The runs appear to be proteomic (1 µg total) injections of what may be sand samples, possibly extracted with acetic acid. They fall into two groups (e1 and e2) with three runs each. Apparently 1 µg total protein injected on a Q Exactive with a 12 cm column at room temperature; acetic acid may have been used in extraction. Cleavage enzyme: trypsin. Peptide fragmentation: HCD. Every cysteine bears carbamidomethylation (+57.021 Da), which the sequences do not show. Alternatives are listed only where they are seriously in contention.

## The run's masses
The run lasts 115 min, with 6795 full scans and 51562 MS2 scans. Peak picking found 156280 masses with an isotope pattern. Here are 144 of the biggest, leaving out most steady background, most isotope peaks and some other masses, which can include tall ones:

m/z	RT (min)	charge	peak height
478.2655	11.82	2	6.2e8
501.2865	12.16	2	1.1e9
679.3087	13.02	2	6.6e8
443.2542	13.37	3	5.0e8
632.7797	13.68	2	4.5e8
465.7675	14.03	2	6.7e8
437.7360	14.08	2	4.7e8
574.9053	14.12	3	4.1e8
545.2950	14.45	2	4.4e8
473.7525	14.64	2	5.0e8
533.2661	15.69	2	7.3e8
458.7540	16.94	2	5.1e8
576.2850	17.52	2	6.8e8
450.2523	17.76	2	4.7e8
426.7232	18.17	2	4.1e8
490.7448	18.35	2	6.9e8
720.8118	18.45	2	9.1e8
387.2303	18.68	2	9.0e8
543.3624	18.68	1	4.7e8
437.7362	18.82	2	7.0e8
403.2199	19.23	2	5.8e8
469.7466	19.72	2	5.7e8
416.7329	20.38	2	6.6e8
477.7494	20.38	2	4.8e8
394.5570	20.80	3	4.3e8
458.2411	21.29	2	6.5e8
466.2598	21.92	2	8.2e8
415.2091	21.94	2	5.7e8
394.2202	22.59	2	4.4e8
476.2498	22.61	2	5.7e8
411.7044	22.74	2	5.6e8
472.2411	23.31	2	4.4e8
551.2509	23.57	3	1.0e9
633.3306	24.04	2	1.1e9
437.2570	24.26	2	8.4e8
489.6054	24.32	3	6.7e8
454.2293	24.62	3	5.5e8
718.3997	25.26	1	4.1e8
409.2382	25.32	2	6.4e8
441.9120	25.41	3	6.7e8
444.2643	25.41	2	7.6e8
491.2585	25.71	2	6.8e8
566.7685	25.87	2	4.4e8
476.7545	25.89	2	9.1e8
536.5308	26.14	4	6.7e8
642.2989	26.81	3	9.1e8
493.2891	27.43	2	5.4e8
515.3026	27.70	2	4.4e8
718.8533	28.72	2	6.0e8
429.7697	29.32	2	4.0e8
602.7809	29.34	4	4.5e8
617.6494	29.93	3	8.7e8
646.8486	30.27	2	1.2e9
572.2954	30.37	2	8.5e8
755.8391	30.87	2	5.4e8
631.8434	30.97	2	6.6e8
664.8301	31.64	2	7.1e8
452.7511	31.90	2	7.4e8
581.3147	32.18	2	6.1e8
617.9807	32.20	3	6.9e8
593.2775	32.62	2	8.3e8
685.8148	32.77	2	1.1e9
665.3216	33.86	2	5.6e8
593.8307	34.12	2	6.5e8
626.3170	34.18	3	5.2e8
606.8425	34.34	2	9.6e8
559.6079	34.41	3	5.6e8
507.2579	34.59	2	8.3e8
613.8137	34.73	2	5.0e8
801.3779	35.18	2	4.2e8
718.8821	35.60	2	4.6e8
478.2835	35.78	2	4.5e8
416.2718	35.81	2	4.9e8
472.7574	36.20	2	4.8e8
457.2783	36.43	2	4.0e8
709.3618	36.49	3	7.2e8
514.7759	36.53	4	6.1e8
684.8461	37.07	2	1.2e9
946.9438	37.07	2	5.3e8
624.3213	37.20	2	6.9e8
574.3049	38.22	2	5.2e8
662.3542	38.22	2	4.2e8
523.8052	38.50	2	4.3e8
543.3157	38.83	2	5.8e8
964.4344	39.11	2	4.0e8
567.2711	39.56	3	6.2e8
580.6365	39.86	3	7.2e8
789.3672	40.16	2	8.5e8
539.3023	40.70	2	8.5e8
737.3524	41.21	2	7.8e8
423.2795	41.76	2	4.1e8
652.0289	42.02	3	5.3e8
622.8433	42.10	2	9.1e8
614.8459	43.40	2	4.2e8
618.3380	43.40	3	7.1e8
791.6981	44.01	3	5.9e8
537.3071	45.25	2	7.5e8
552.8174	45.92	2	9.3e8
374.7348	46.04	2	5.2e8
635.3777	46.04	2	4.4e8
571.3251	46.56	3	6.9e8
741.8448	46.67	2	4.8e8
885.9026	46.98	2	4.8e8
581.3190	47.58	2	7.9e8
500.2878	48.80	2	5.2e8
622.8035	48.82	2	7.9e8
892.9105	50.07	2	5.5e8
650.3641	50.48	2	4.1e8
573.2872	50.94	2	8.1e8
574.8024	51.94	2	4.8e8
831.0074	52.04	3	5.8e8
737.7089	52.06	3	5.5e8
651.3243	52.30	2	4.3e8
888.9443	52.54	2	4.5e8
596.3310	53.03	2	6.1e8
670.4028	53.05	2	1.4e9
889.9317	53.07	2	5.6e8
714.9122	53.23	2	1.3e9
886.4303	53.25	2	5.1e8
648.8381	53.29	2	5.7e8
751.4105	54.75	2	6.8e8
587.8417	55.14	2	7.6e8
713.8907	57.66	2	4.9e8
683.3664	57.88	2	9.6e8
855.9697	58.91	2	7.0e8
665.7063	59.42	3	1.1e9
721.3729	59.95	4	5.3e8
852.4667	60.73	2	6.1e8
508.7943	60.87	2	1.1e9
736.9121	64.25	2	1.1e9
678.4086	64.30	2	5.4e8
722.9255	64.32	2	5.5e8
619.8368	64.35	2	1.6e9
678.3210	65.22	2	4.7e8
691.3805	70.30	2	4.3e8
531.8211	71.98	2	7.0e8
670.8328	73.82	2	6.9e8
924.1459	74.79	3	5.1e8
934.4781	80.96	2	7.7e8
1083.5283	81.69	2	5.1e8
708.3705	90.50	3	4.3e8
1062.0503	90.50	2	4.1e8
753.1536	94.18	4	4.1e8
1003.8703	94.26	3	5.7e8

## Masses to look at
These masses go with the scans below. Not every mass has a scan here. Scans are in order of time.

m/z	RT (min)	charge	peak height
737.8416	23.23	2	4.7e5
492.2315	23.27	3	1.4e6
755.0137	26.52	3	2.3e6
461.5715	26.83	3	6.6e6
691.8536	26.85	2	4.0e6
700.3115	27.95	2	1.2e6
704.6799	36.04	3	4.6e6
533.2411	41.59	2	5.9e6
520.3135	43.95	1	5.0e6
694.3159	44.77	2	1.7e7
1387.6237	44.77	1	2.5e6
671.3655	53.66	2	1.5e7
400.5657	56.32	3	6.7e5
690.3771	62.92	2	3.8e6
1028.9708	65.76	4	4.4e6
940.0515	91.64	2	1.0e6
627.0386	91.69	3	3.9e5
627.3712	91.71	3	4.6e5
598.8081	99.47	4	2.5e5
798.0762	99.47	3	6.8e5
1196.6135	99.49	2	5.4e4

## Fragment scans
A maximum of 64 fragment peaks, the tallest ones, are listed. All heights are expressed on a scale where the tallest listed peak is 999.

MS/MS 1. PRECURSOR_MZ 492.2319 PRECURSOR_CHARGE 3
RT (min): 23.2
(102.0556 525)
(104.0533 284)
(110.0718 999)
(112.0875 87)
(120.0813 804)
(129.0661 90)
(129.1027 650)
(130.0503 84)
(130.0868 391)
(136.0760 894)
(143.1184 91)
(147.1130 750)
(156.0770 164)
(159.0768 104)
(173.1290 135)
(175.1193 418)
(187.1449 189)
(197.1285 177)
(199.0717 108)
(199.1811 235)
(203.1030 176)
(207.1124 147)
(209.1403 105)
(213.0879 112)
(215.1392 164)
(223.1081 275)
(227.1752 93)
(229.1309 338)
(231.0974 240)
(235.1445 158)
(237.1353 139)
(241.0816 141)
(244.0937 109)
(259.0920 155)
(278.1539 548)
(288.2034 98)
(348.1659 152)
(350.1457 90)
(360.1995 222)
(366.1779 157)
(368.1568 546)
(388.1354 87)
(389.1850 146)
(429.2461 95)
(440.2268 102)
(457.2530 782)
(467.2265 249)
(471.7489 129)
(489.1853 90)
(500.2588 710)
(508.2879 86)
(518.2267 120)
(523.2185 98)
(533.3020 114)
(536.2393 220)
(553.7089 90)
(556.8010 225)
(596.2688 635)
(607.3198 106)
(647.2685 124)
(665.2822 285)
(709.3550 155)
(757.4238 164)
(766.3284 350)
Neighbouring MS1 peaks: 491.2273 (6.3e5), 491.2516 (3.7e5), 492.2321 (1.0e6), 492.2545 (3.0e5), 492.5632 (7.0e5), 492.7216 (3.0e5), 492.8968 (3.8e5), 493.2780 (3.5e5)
Annotation:
- immonium E, 102.06
- immonium M, 104.05
- immonium H, 110.07
- y1-18, 129.10
- y1-17, 130.09
- y1, 147.11
- a2, 203.10
- b2-18, 213.09
- b2, 231.10
- y2, 278.15
- int EHV-18, 348.17
- b3-18, 350.15
- int EHV, 366.18
- b3, 368.16
- int EEE, 388.14
- y3-18, 389.19
- b4, 467.23
- int TEEE, 489.19
- y4-18, 518.23
- y4, 536.24
- b5, 596.27
- y5-18, 647.27
- y5, 665.28
- b6, 709.36
- y6, 766.33
Candidate: TEHVEITEEEMK
P(correct): 99%
Competing matches: none close

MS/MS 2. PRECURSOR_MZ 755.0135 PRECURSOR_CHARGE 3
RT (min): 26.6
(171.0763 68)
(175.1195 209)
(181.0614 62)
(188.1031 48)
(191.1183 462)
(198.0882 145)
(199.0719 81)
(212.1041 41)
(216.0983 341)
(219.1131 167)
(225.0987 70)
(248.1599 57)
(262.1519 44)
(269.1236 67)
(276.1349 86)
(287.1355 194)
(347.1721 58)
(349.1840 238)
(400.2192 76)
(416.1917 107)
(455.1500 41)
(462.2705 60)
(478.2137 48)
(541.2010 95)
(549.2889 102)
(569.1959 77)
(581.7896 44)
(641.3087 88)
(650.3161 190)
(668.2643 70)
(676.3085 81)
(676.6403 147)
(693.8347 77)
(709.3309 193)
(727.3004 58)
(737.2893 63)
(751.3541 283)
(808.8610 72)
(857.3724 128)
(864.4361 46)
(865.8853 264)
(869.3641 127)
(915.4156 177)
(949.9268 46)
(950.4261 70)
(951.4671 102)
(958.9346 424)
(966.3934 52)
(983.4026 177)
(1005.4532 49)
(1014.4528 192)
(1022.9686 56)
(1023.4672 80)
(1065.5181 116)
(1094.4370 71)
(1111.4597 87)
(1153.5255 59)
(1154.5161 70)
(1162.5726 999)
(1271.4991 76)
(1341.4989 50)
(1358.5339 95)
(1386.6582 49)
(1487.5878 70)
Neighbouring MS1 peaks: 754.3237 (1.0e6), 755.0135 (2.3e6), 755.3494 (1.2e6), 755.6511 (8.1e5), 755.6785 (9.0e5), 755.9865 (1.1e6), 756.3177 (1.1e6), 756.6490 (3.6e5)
Annotation:
- y1, 175.12
- a2, 191.12
- int PN, 212.10
- b2, 219.11
- int SH, 225.10
- int FQ, 276.13
- b3, 347.17
- b4-18, 416.19
- int DDSH, 455.15
- y11(2+), 581.79
- y12-18(2+), 641.31
- y6, 650.32
- y13(2+), 693.83
- y7, 751.35
- y15(2+), 808.86
- y16-17(2+), 857.37
- y8, 864.44
- y16(2+), 865.89
- y17(2+), 915.42
- y18-18(2+), 949.93
- y18-17(2+), 950.43
- y9, 951.47
- y18(2+), 958.93
- y19-17(2+), 1014.45
- y19(2+), 1022.97
- y19(2+) M+1, 1023.47
- y10, 1065.52
- y11, 1162.57
- y13, 1386.66
Candidate: AFQSVNDDSHPNSLTTSTADR
P(correct): 99%
Competing matches: none close
Probably co-isolated: NTAIYSQESCQNCCSISSR/3 at m/z 755.65, with b2 216.10, y2 262.15, b3 287.14, y3 349.18, b4 400.22, y4 462.27, y6 709.33, y7 869.36, y8 983.40, y9 1111.46, y10 1271.50, y11 1358.53

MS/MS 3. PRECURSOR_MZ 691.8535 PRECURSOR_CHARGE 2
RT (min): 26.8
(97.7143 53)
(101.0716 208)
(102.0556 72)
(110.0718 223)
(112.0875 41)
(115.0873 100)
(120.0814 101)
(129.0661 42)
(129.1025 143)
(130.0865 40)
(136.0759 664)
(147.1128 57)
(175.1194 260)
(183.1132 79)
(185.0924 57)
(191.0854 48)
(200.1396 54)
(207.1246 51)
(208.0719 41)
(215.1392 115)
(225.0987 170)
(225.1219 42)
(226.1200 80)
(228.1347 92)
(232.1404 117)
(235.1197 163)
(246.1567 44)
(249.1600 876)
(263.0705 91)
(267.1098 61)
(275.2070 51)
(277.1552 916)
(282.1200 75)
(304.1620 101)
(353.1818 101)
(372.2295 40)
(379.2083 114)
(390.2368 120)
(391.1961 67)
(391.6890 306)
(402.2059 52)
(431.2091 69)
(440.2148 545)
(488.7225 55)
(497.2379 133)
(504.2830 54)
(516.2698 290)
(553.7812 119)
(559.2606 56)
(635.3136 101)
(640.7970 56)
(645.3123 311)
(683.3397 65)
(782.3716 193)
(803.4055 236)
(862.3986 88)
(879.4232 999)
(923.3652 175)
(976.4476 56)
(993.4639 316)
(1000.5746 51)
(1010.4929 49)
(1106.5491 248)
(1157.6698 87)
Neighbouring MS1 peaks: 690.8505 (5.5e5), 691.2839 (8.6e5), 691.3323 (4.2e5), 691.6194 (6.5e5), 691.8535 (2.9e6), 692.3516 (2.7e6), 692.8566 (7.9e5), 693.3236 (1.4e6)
Annotation:
- immonium E, 102.06
- immonium H, 110.07
- immonium R-17, 112.09
- immonium F, 120.08
- immonium Y, 136.08
- y1, 175.12
- int LN-28, 200.14
- int PH-28, 207.12
- int LN, 228.13
- y2, 232.14
- int PH, 235.12
- a2, 249.16
- int HE, 267.11
- b2, 277.16
- b3-18, 372.23
- y3, 379.21
- b3, 390.24
- int YLN, 391.20
- y6(2+), 391.69
- y7-18(2+), 431.21
- y7(2+), 440.21
- y8-17(2+), 488.72
- y8(2+), 497.24
- b4, 504.28
- y4, 516.27
- y9(2+), 553.78
- y10(2+), 635.31
- y5, 645.31
- precursor-17(2+), 683.34
- y6, 782.37
- y7-17, 862.40
- y7, 879.42
- y8-17, 976.45
- y8, 993.46
- y9, 1106.55
Candidate: LYLNPHEHFGR
P(correct): 99%
Competing matches: none close

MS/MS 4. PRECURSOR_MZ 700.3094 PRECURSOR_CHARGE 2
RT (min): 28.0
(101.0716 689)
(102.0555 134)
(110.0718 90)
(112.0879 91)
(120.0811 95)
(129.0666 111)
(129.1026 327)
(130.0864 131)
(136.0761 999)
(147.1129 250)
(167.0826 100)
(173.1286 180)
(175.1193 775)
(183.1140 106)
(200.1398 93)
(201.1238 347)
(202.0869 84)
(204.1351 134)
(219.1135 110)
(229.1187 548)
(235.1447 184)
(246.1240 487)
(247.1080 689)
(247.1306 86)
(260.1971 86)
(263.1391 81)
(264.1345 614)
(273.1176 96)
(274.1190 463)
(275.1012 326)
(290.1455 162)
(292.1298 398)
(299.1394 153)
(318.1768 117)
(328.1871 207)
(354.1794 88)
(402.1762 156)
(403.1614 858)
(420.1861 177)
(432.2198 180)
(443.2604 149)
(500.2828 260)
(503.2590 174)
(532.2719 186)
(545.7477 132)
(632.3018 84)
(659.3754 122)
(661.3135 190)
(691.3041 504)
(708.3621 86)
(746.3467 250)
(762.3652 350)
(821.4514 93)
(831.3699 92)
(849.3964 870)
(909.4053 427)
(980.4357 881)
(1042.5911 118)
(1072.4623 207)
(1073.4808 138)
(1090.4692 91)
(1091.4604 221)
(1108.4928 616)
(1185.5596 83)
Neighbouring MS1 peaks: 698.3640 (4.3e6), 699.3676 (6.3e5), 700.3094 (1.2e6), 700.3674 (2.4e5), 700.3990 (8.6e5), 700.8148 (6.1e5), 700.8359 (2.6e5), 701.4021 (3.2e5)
Annotation:
- a1, 101.07
- immonium E, 102.06
- immonium R-17, 112.09
- immonium Y, 136.08
- y1, 175.12
- int ID-28, 201.12
- int ID, 229.12
- a2, 264.13
- y2-17, 273.12
- b2-18, 274.12
- b2-17, 275.10
- y2, 290.15
- b2, 292.13
- b3-18, 402.18
- b3-17, 403.16
- b3, 420.19
- y4, 532.27
- y9-18(2+), 545.75
- y5, 661.31
- precursor-18(2+), 691.30
- y6, 762.37
- y7, 849.40
- y8, 980.44
- y9-18, 1090.47
- y9-17, 1091.46
- y9, 1108.49
Candidate: QYQMSTEEIDR
P(correct): 99%
Competing matches: none close

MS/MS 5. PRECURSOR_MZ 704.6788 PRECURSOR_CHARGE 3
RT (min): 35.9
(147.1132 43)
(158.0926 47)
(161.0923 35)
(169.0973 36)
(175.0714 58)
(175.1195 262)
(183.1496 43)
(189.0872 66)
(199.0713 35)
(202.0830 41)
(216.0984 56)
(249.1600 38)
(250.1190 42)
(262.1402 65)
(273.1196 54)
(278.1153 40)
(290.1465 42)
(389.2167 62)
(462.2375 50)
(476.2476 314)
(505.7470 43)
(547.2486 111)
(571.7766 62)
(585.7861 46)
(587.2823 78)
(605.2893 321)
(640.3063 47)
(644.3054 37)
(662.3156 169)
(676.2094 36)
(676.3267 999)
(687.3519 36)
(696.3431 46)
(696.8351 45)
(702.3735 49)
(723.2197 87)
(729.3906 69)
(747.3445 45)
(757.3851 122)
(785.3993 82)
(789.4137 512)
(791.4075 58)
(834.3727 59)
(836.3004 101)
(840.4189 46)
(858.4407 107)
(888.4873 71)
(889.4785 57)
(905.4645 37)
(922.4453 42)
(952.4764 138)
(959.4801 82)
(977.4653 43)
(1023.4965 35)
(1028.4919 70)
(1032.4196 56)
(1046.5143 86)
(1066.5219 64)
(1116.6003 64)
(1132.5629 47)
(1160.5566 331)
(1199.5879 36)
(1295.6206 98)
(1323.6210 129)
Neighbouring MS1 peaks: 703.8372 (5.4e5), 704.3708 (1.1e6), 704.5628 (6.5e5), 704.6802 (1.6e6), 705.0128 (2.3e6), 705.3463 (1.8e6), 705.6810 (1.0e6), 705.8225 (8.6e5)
Annotation:
- y1-17, 158.09
- int TS-28, 161.09
- b2, 175.07
- y1, 175.12
- int TS, 189.09
- int SN, 202.08
- int NY-28, 250.12
- y2-17, 273.12
- int NY, 278.12
- y2, 290.15
- y3, 389.22
- int NYLA, 462.24
- y4, 476.25
- b5, 547.25
- b11-18(2+), 571.78
- y5-18, 587.28
- y5, 605.29
- b6, 644.31
- b12(2+), 662.32
- y6, 676.33
- a7, 729.39
- b7, 757.39
- y7, 789.41
- b8-18, 840.42
- b8, 858.44
- y8, 952.48
- b9, 959.48
- b10-18, 1028.49
- b10, 1046.51
- y9, 1066.52
- a11, 1132.56
- b11, 1160.56
- a12, 1295.62
- b12, 1323.62
Candidate: SSESRPITTSNYLAESVDR
P(correct): 99%
Competing matches: none close

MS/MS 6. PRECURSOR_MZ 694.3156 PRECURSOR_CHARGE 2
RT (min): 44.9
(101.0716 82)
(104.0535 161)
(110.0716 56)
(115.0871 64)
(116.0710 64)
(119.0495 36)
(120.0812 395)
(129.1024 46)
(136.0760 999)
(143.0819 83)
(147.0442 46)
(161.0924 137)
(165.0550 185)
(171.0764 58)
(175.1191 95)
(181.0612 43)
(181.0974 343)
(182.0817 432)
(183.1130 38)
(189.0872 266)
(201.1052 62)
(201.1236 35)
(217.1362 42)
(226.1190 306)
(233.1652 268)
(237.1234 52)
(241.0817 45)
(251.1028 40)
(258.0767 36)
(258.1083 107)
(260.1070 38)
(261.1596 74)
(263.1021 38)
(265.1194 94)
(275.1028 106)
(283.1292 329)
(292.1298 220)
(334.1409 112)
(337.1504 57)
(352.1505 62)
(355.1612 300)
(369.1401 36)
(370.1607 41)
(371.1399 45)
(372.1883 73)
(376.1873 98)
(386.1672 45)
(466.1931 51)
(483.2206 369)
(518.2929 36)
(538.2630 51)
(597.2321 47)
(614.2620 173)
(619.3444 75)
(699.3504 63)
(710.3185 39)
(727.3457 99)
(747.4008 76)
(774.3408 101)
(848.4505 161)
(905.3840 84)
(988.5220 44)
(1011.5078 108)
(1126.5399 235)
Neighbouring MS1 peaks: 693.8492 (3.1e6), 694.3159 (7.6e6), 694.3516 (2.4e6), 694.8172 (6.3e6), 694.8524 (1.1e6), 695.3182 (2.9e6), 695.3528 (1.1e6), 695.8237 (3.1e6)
Annotation:
- immonium Q, 101.07
- immonium M, 104.05
- immonium Y, 136.08
- y1, 182.08
- y2-18, 265.12
- b2-17, 275.10
- y2, 283.13
- b2, 292.13
- int PQE-18, 337.15
- y3-18, 352.15
- int PQE, 355.16
- y3, 370.16
- int QEQ, 386.17
- int QPQE, 483.22
- int PQEQM, 614.26
- int PQEQML, 727.35
- b6, 774.34
- b7, 905.38
Candidate: YQPQEQMLSTY
P(correct): 99%
Competing matches: none close

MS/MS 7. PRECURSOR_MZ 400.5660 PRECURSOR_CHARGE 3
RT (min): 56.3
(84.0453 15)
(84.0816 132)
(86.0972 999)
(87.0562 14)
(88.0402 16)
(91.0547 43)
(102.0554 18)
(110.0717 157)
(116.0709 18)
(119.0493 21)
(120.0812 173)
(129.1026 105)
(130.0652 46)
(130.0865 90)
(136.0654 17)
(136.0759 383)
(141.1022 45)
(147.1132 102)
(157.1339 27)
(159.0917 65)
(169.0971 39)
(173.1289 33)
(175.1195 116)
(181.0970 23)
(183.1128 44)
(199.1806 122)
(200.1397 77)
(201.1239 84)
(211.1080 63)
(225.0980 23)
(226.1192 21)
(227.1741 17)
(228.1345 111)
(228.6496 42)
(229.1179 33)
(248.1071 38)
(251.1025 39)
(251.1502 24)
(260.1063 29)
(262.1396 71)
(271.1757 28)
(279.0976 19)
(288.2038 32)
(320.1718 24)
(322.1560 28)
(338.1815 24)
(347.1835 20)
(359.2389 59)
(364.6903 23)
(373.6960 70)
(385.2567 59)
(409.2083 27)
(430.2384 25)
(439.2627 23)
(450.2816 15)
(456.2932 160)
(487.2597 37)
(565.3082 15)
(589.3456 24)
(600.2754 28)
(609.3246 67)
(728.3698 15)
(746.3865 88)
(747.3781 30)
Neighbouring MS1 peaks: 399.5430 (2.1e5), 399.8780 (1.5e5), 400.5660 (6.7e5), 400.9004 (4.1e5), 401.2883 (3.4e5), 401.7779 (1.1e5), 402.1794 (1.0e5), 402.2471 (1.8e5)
Annotation:
- immonium K-17, 84.08
- immonium L/I, 86.10
- immonium N, 87.06
- immonium D, 88.04
- immonium H, 110.07
- immonium F, 120.08
- y1-18, 129.10
- y1-17, 130.09
- y1, 147.11
- int SL-28, 173.13
- int SL-18, 183.11
- a2, 199.18
- int LN-28, 200.14
- int SL, 201.12
- int HS, 225.10
- b2, 227.17
- int LN, 228.13
- int LH, 251.15
- y2, 262.14
- int LHS-18, 320.17
- int LHS, 338.18
- y6-18(2+), 364.69
- y6(2+), 373.70
- y3, 409.21
- y7(2+), 430.24
- y8(2+), 487.26
- y5, 609.32
- y6-18, 728.37
- y6, 746.39
Candidate: LLNLHSLFDK
P(correct): 99%
Competing matches: none close

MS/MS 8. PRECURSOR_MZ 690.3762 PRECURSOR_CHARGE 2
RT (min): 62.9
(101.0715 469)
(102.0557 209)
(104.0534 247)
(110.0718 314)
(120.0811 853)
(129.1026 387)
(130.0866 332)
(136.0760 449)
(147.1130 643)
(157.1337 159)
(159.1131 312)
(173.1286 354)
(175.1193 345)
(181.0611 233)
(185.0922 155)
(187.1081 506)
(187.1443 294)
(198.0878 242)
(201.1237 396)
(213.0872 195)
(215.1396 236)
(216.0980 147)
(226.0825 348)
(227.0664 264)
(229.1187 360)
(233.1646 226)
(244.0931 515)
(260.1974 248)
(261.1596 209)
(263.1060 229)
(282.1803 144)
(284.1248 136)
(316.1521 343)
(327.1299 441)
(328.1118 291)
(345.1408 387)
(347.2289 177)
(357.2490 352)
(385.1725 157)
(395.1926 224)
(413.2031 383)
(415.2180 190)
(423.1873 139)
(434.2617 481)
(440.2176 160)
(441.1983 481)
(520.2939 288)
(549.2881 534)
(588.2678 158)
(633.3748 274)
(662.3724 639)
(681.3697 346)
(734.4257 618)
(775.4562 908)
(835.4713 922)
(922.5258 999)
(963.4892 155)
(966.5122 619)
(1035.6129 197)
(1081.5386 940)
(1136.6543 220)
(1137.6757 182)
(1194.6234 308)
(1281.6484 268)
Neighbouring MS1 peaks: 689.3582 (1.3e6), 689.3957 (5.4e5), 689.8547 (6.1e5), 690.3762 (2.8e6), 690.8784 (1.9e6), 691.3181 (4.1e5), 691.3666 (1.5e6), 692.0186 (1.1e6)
Annotation:
- a1, 101.07
- immonium F, 120.08
- y1-18, 129.10
- y1-17, 130.09
- y1, 147.11
- int SL-28, 173.13
- int TL-28, 187.14
- int SL, 201.12
- int TL, 215.14
- a2, 216.10
- b2-18, 226.08
- b2-17, 227.07
- int ID, 229.12
- int LF-28, 233.16
- b2, 244.09
- y2, 260.20
- int LF, 261.16
- int IDS, 316.15
- b3-18, 327.13
- b3-17, 328.11
- b3, 345.14
- y3, 347.23
- y4, 434.26
- b4-18, 440.22
- b4-17, 441.20
- y5, 549.29
- b5-17, 588.27
- y6, 662.37
- precursor-18(2+), 681.37
- y7, 775.46
- y8, 922.53
- y9, 1035.61
- y10, 1136.65
Candidate: QDTLFLIDSSLK
P(correct): 99%
Competing matches: none close

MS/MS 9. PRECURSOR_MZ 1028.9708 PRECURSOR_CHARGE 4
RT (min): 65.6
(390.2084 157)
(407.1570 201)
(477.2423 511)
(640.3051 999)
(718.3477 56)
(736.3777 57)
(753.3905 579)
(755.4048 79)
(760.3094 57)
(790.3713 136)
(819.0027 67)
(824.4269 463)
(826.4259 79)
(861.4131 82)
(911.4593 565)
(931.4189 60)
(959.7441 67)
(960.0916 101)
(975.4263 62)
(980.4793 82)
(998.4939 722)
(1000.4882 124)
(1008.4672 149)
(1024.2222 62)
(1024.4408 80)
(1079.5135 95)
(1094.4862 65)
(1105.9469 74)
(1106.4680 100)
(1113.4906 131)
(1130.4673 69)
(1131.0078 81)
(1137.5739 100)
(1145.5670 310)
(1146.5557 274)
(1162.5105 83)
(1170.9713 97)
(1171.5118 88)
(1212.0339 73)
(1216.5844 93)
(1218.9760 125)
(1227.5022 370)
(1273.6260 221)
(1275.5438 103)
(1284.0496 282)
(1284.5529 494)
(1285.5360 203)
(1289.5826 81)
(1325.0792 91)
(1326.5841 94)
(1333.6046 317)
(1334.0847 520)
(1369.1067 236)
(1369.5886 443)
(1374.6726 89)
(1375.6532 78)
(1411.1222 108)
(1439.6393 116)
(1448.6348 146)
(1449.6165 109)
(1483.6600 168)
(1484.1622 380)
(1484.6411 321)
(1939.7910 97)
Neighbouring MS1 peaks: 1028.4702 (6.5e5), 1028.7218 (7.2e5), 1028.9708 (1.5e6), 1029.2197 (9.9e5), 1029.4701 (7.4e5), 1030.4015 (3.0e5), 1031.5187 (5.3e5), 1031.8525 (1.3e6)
Annotation:
- y3, 390.21
- b3, 407.16
- y4, 477.24
- y5, 640.31
- y6, 753.39
- y7, 824.43
- y8, 911.46
- y9-18, 980.48
- y9, 998.49
- precursor-17(4+), 1024.22
- y10, 1145.57
- y11, 1216.58
- b21-17(2+), 1218.98
- b21(2+), 1227.50
- y12, 1273.63
- b22-17(2+), 1275.54
- b22(2+), 1284.05
- b22(2+) M+1, 1284.55
- b23-17(2+), 1325.08
- b12-17, 1326.58
- b24(2+), 1369.11
- y13, 1374.67
- y25-18(2+), 1375.65
- b25-17(2+), 1411.12
- b13-18, 1439.64
- b27(2+), 1483.66
- b27(2+) M+1, 1484.16
- b17, 1939.79
Candidate: NEYTSGSSYRPTNMYTSHFDDIVATGAFSSALYSTNR isolated at M+2
P(correct): 90%
Competing matches: none close

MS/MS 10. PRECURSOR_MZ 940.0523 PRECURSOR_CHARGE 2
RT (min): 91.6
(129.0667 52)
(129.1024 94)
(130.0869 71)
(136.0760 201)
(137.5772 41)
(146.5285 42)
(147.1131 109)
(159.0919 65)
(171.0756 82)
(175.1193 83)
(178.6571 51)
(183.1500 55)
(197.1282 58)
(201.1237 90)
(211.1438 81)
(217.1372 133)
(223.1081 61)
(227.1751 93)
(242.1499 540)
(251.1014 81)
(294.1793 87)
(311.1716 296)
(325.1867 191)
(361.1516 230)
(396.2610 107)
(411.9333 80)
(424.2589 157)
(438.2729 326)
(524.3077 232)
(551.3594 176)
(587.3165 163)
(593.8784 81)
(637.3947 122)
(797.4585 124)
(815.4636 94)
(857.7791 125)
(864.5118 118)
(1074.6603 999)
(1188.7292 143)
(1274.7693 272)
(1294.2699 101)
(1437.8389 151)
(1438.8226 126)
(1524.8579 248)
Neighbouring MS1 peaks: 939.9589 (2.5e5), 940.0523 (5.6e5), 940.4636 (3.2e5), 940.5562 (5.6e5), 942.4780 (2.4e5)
Annotation:
- b2, 129.07
- y1-18, 129.10
- y1-17, 130.09
- immonium Y, 136.08
- y1, 147.11
- int IP-28, 183.15
- int LS, 201.12
- int IP, 211.14
- int SY-28, 223.11
- int LL, 227.18
- b3, 242.15
- int SY, 251.10
- int PLN, 325.19
- b5-18, 424.26
- int IPLN, 438.27
- y4, 524.31
- int PLNLI, 551.36
- b6-18, 587.32
- y5, 637.39
- y7, 864.51
- y9, 1074.66
- y11, 1274.77
- y12, 1437.84
- b14-18, 1438.82
- y13, 1524.86
Candidate: AGLLSYSIPLNLITYLK
P(correct): 99%
Competing matches: none close

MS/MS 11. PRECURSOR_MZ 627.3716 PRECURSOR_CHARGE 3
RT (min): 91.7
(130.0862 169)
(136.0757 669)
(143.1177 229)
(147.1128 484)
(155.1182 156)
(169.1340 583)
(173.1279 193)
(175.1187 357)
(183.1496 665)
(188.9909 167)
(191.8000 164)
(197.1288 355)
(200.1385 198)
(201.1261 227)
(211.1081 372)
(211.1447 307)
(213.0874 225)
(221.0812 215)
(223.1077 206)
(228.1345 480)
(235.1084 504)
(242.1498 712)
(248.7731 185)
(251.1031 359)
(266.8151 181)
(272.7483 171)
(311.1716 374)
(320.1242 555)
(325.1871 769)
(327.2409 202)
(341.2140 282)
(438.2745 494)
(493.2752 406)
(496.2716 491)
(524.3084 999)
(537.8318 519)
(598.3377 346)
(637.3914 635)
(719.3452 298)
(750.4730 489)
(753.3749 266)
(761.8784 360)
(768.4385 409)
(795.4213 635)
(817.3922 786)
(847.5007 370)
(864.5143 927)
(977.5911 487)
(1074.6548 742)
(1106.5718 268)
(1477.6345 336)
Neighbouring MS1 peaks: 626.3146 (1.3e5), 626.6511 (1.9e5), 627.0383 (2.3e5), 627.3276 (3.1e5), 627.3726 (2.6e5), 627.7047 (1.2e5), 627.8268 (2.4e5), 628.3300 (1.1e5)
Annotation:
- y1-17, 130.09
- immonium Y, 136.08
- y1, 147.11
- b3, 242.15
- int PLN, 325.19
- y4, 524.31
- y9(2+), 537.83
- y5, 637.39
- y6, 750.47
- y7-17, 847.50
- y7, 864.51
- y9, 1074.65
Candidate: AGLLSYSIPLNLITYLK isolated at M+1
P(correct): 99%
Competing matches: none close

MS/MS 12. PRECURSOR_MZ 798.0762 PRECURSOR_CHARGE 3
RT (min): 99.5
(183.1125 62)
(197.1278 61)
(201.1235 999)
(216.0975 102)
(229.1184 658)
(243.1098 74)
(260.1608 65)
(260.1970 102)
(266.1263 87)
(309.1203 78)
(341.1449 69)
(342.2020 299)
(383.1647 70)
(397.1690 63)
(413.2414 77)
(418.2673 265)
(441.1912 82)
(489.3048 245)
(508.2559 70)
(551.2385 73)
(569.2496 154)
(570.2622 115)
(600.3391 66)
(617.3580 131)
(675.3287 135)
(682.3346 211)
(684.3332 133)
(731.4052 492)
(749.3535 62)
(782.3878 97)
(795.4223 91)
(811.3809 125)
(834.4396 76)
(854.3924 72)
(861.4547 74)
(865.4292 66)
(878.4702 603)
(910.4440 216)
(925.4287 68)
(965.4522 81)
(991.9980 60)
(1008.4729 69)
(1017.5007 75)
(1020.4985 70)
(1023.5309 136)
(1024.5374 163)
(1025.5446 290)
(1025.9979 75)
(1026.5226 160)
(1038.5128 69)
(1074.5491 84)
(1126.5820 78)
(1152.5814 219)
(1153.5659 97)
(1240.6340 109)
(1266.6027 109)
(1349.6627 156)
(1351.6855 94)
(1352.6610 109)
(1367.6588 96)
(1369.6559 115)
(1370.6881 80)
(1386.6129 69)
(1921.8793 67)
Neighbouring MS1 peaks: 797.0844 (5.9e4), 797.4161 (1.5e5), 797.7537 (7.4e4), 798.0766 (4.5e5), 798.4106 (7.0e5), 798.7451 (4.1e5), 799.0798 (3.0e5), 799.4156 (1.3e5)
Annotation:
- a2, 201.12
- int NT, 216.10
- b2, 229.12
- int NQ, 243.11
- y2, 260.20
- int HQ, 266.13
- b3, 342.20
- b4, 413.24
- y4, 418.27
- int ATMH, 441.19
- y5, 489.30
- y6-17, 600.34
- y6, 617.36
- b12-18(2+), 675.33
- b12(2+), 684.33
- y7, 731.41
- b13-17(2+), 749.35
- b7, 782.39
- y8-17, 861.45
- y15-18(2+), 865.43
- y8, 878.47
- b8, 910.44
- y18-17(2+), 1017.50
- b9, 1023.53
- b9 M+1, 1024.54
- y9, 1025.54
- y18(2+), 1026.00
- y10, 1126.58
- b10, 1152.58
- y11, 1240.63
- b11, 1266.60
- b12-18, 1349.66
- y12-18, 1351.69
- y12-17, 1352.66
- b12, 1367.66
- y12, 1369.66
Candidate: DLLATMHQIENTFFNQASAIK
P(correct): 99%
Competing matches: none close

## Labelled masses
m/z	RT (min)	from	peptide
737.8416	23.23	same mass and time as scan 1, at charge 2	TEHVEITEEEMK
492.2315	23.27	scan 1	TEHVEITEEEMK
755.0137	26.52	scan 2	AFQSVNDDSHPNSLTTSTADR
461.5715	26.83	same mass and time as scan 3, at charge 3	LYLNPHEHFGR
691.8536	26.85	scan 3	LYLNPHEHFGR
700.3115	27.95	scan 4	QYQMSTEEIDR
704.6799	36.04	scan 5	SSESRPITTSNYLAESVDR
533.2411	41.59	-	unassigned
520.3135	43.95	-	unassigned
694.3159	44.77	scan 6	YQPQEQMLSTY
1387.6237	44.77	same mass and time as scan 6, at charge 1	YQPQEQMLSTY
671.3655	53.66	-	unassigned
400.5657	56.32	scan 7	LLNLHSLFDK
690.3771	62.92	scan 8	QDTLFLIDSSLK
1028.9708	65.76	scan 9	NEYTSGSSYRPTNMYTSHFDDIVATGAFSSALYSTNR isolated at M+2
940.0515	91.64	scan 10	AGLLSYSIPLNLITYLK
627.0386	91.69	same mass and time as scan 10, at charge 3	AGLLSYSIPLNLITYLK
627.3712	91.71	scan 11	AGLLSYSIPLNLITYLK isolated at M+1
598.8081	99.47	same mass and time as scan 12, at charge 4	DLLATMHQIENTFFNQASAIK
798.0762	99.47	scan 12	DLLATMHQIENTFFNQASAIK
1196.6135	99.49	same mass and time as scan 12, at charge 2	DLLATMHQIENTFFNQASAIK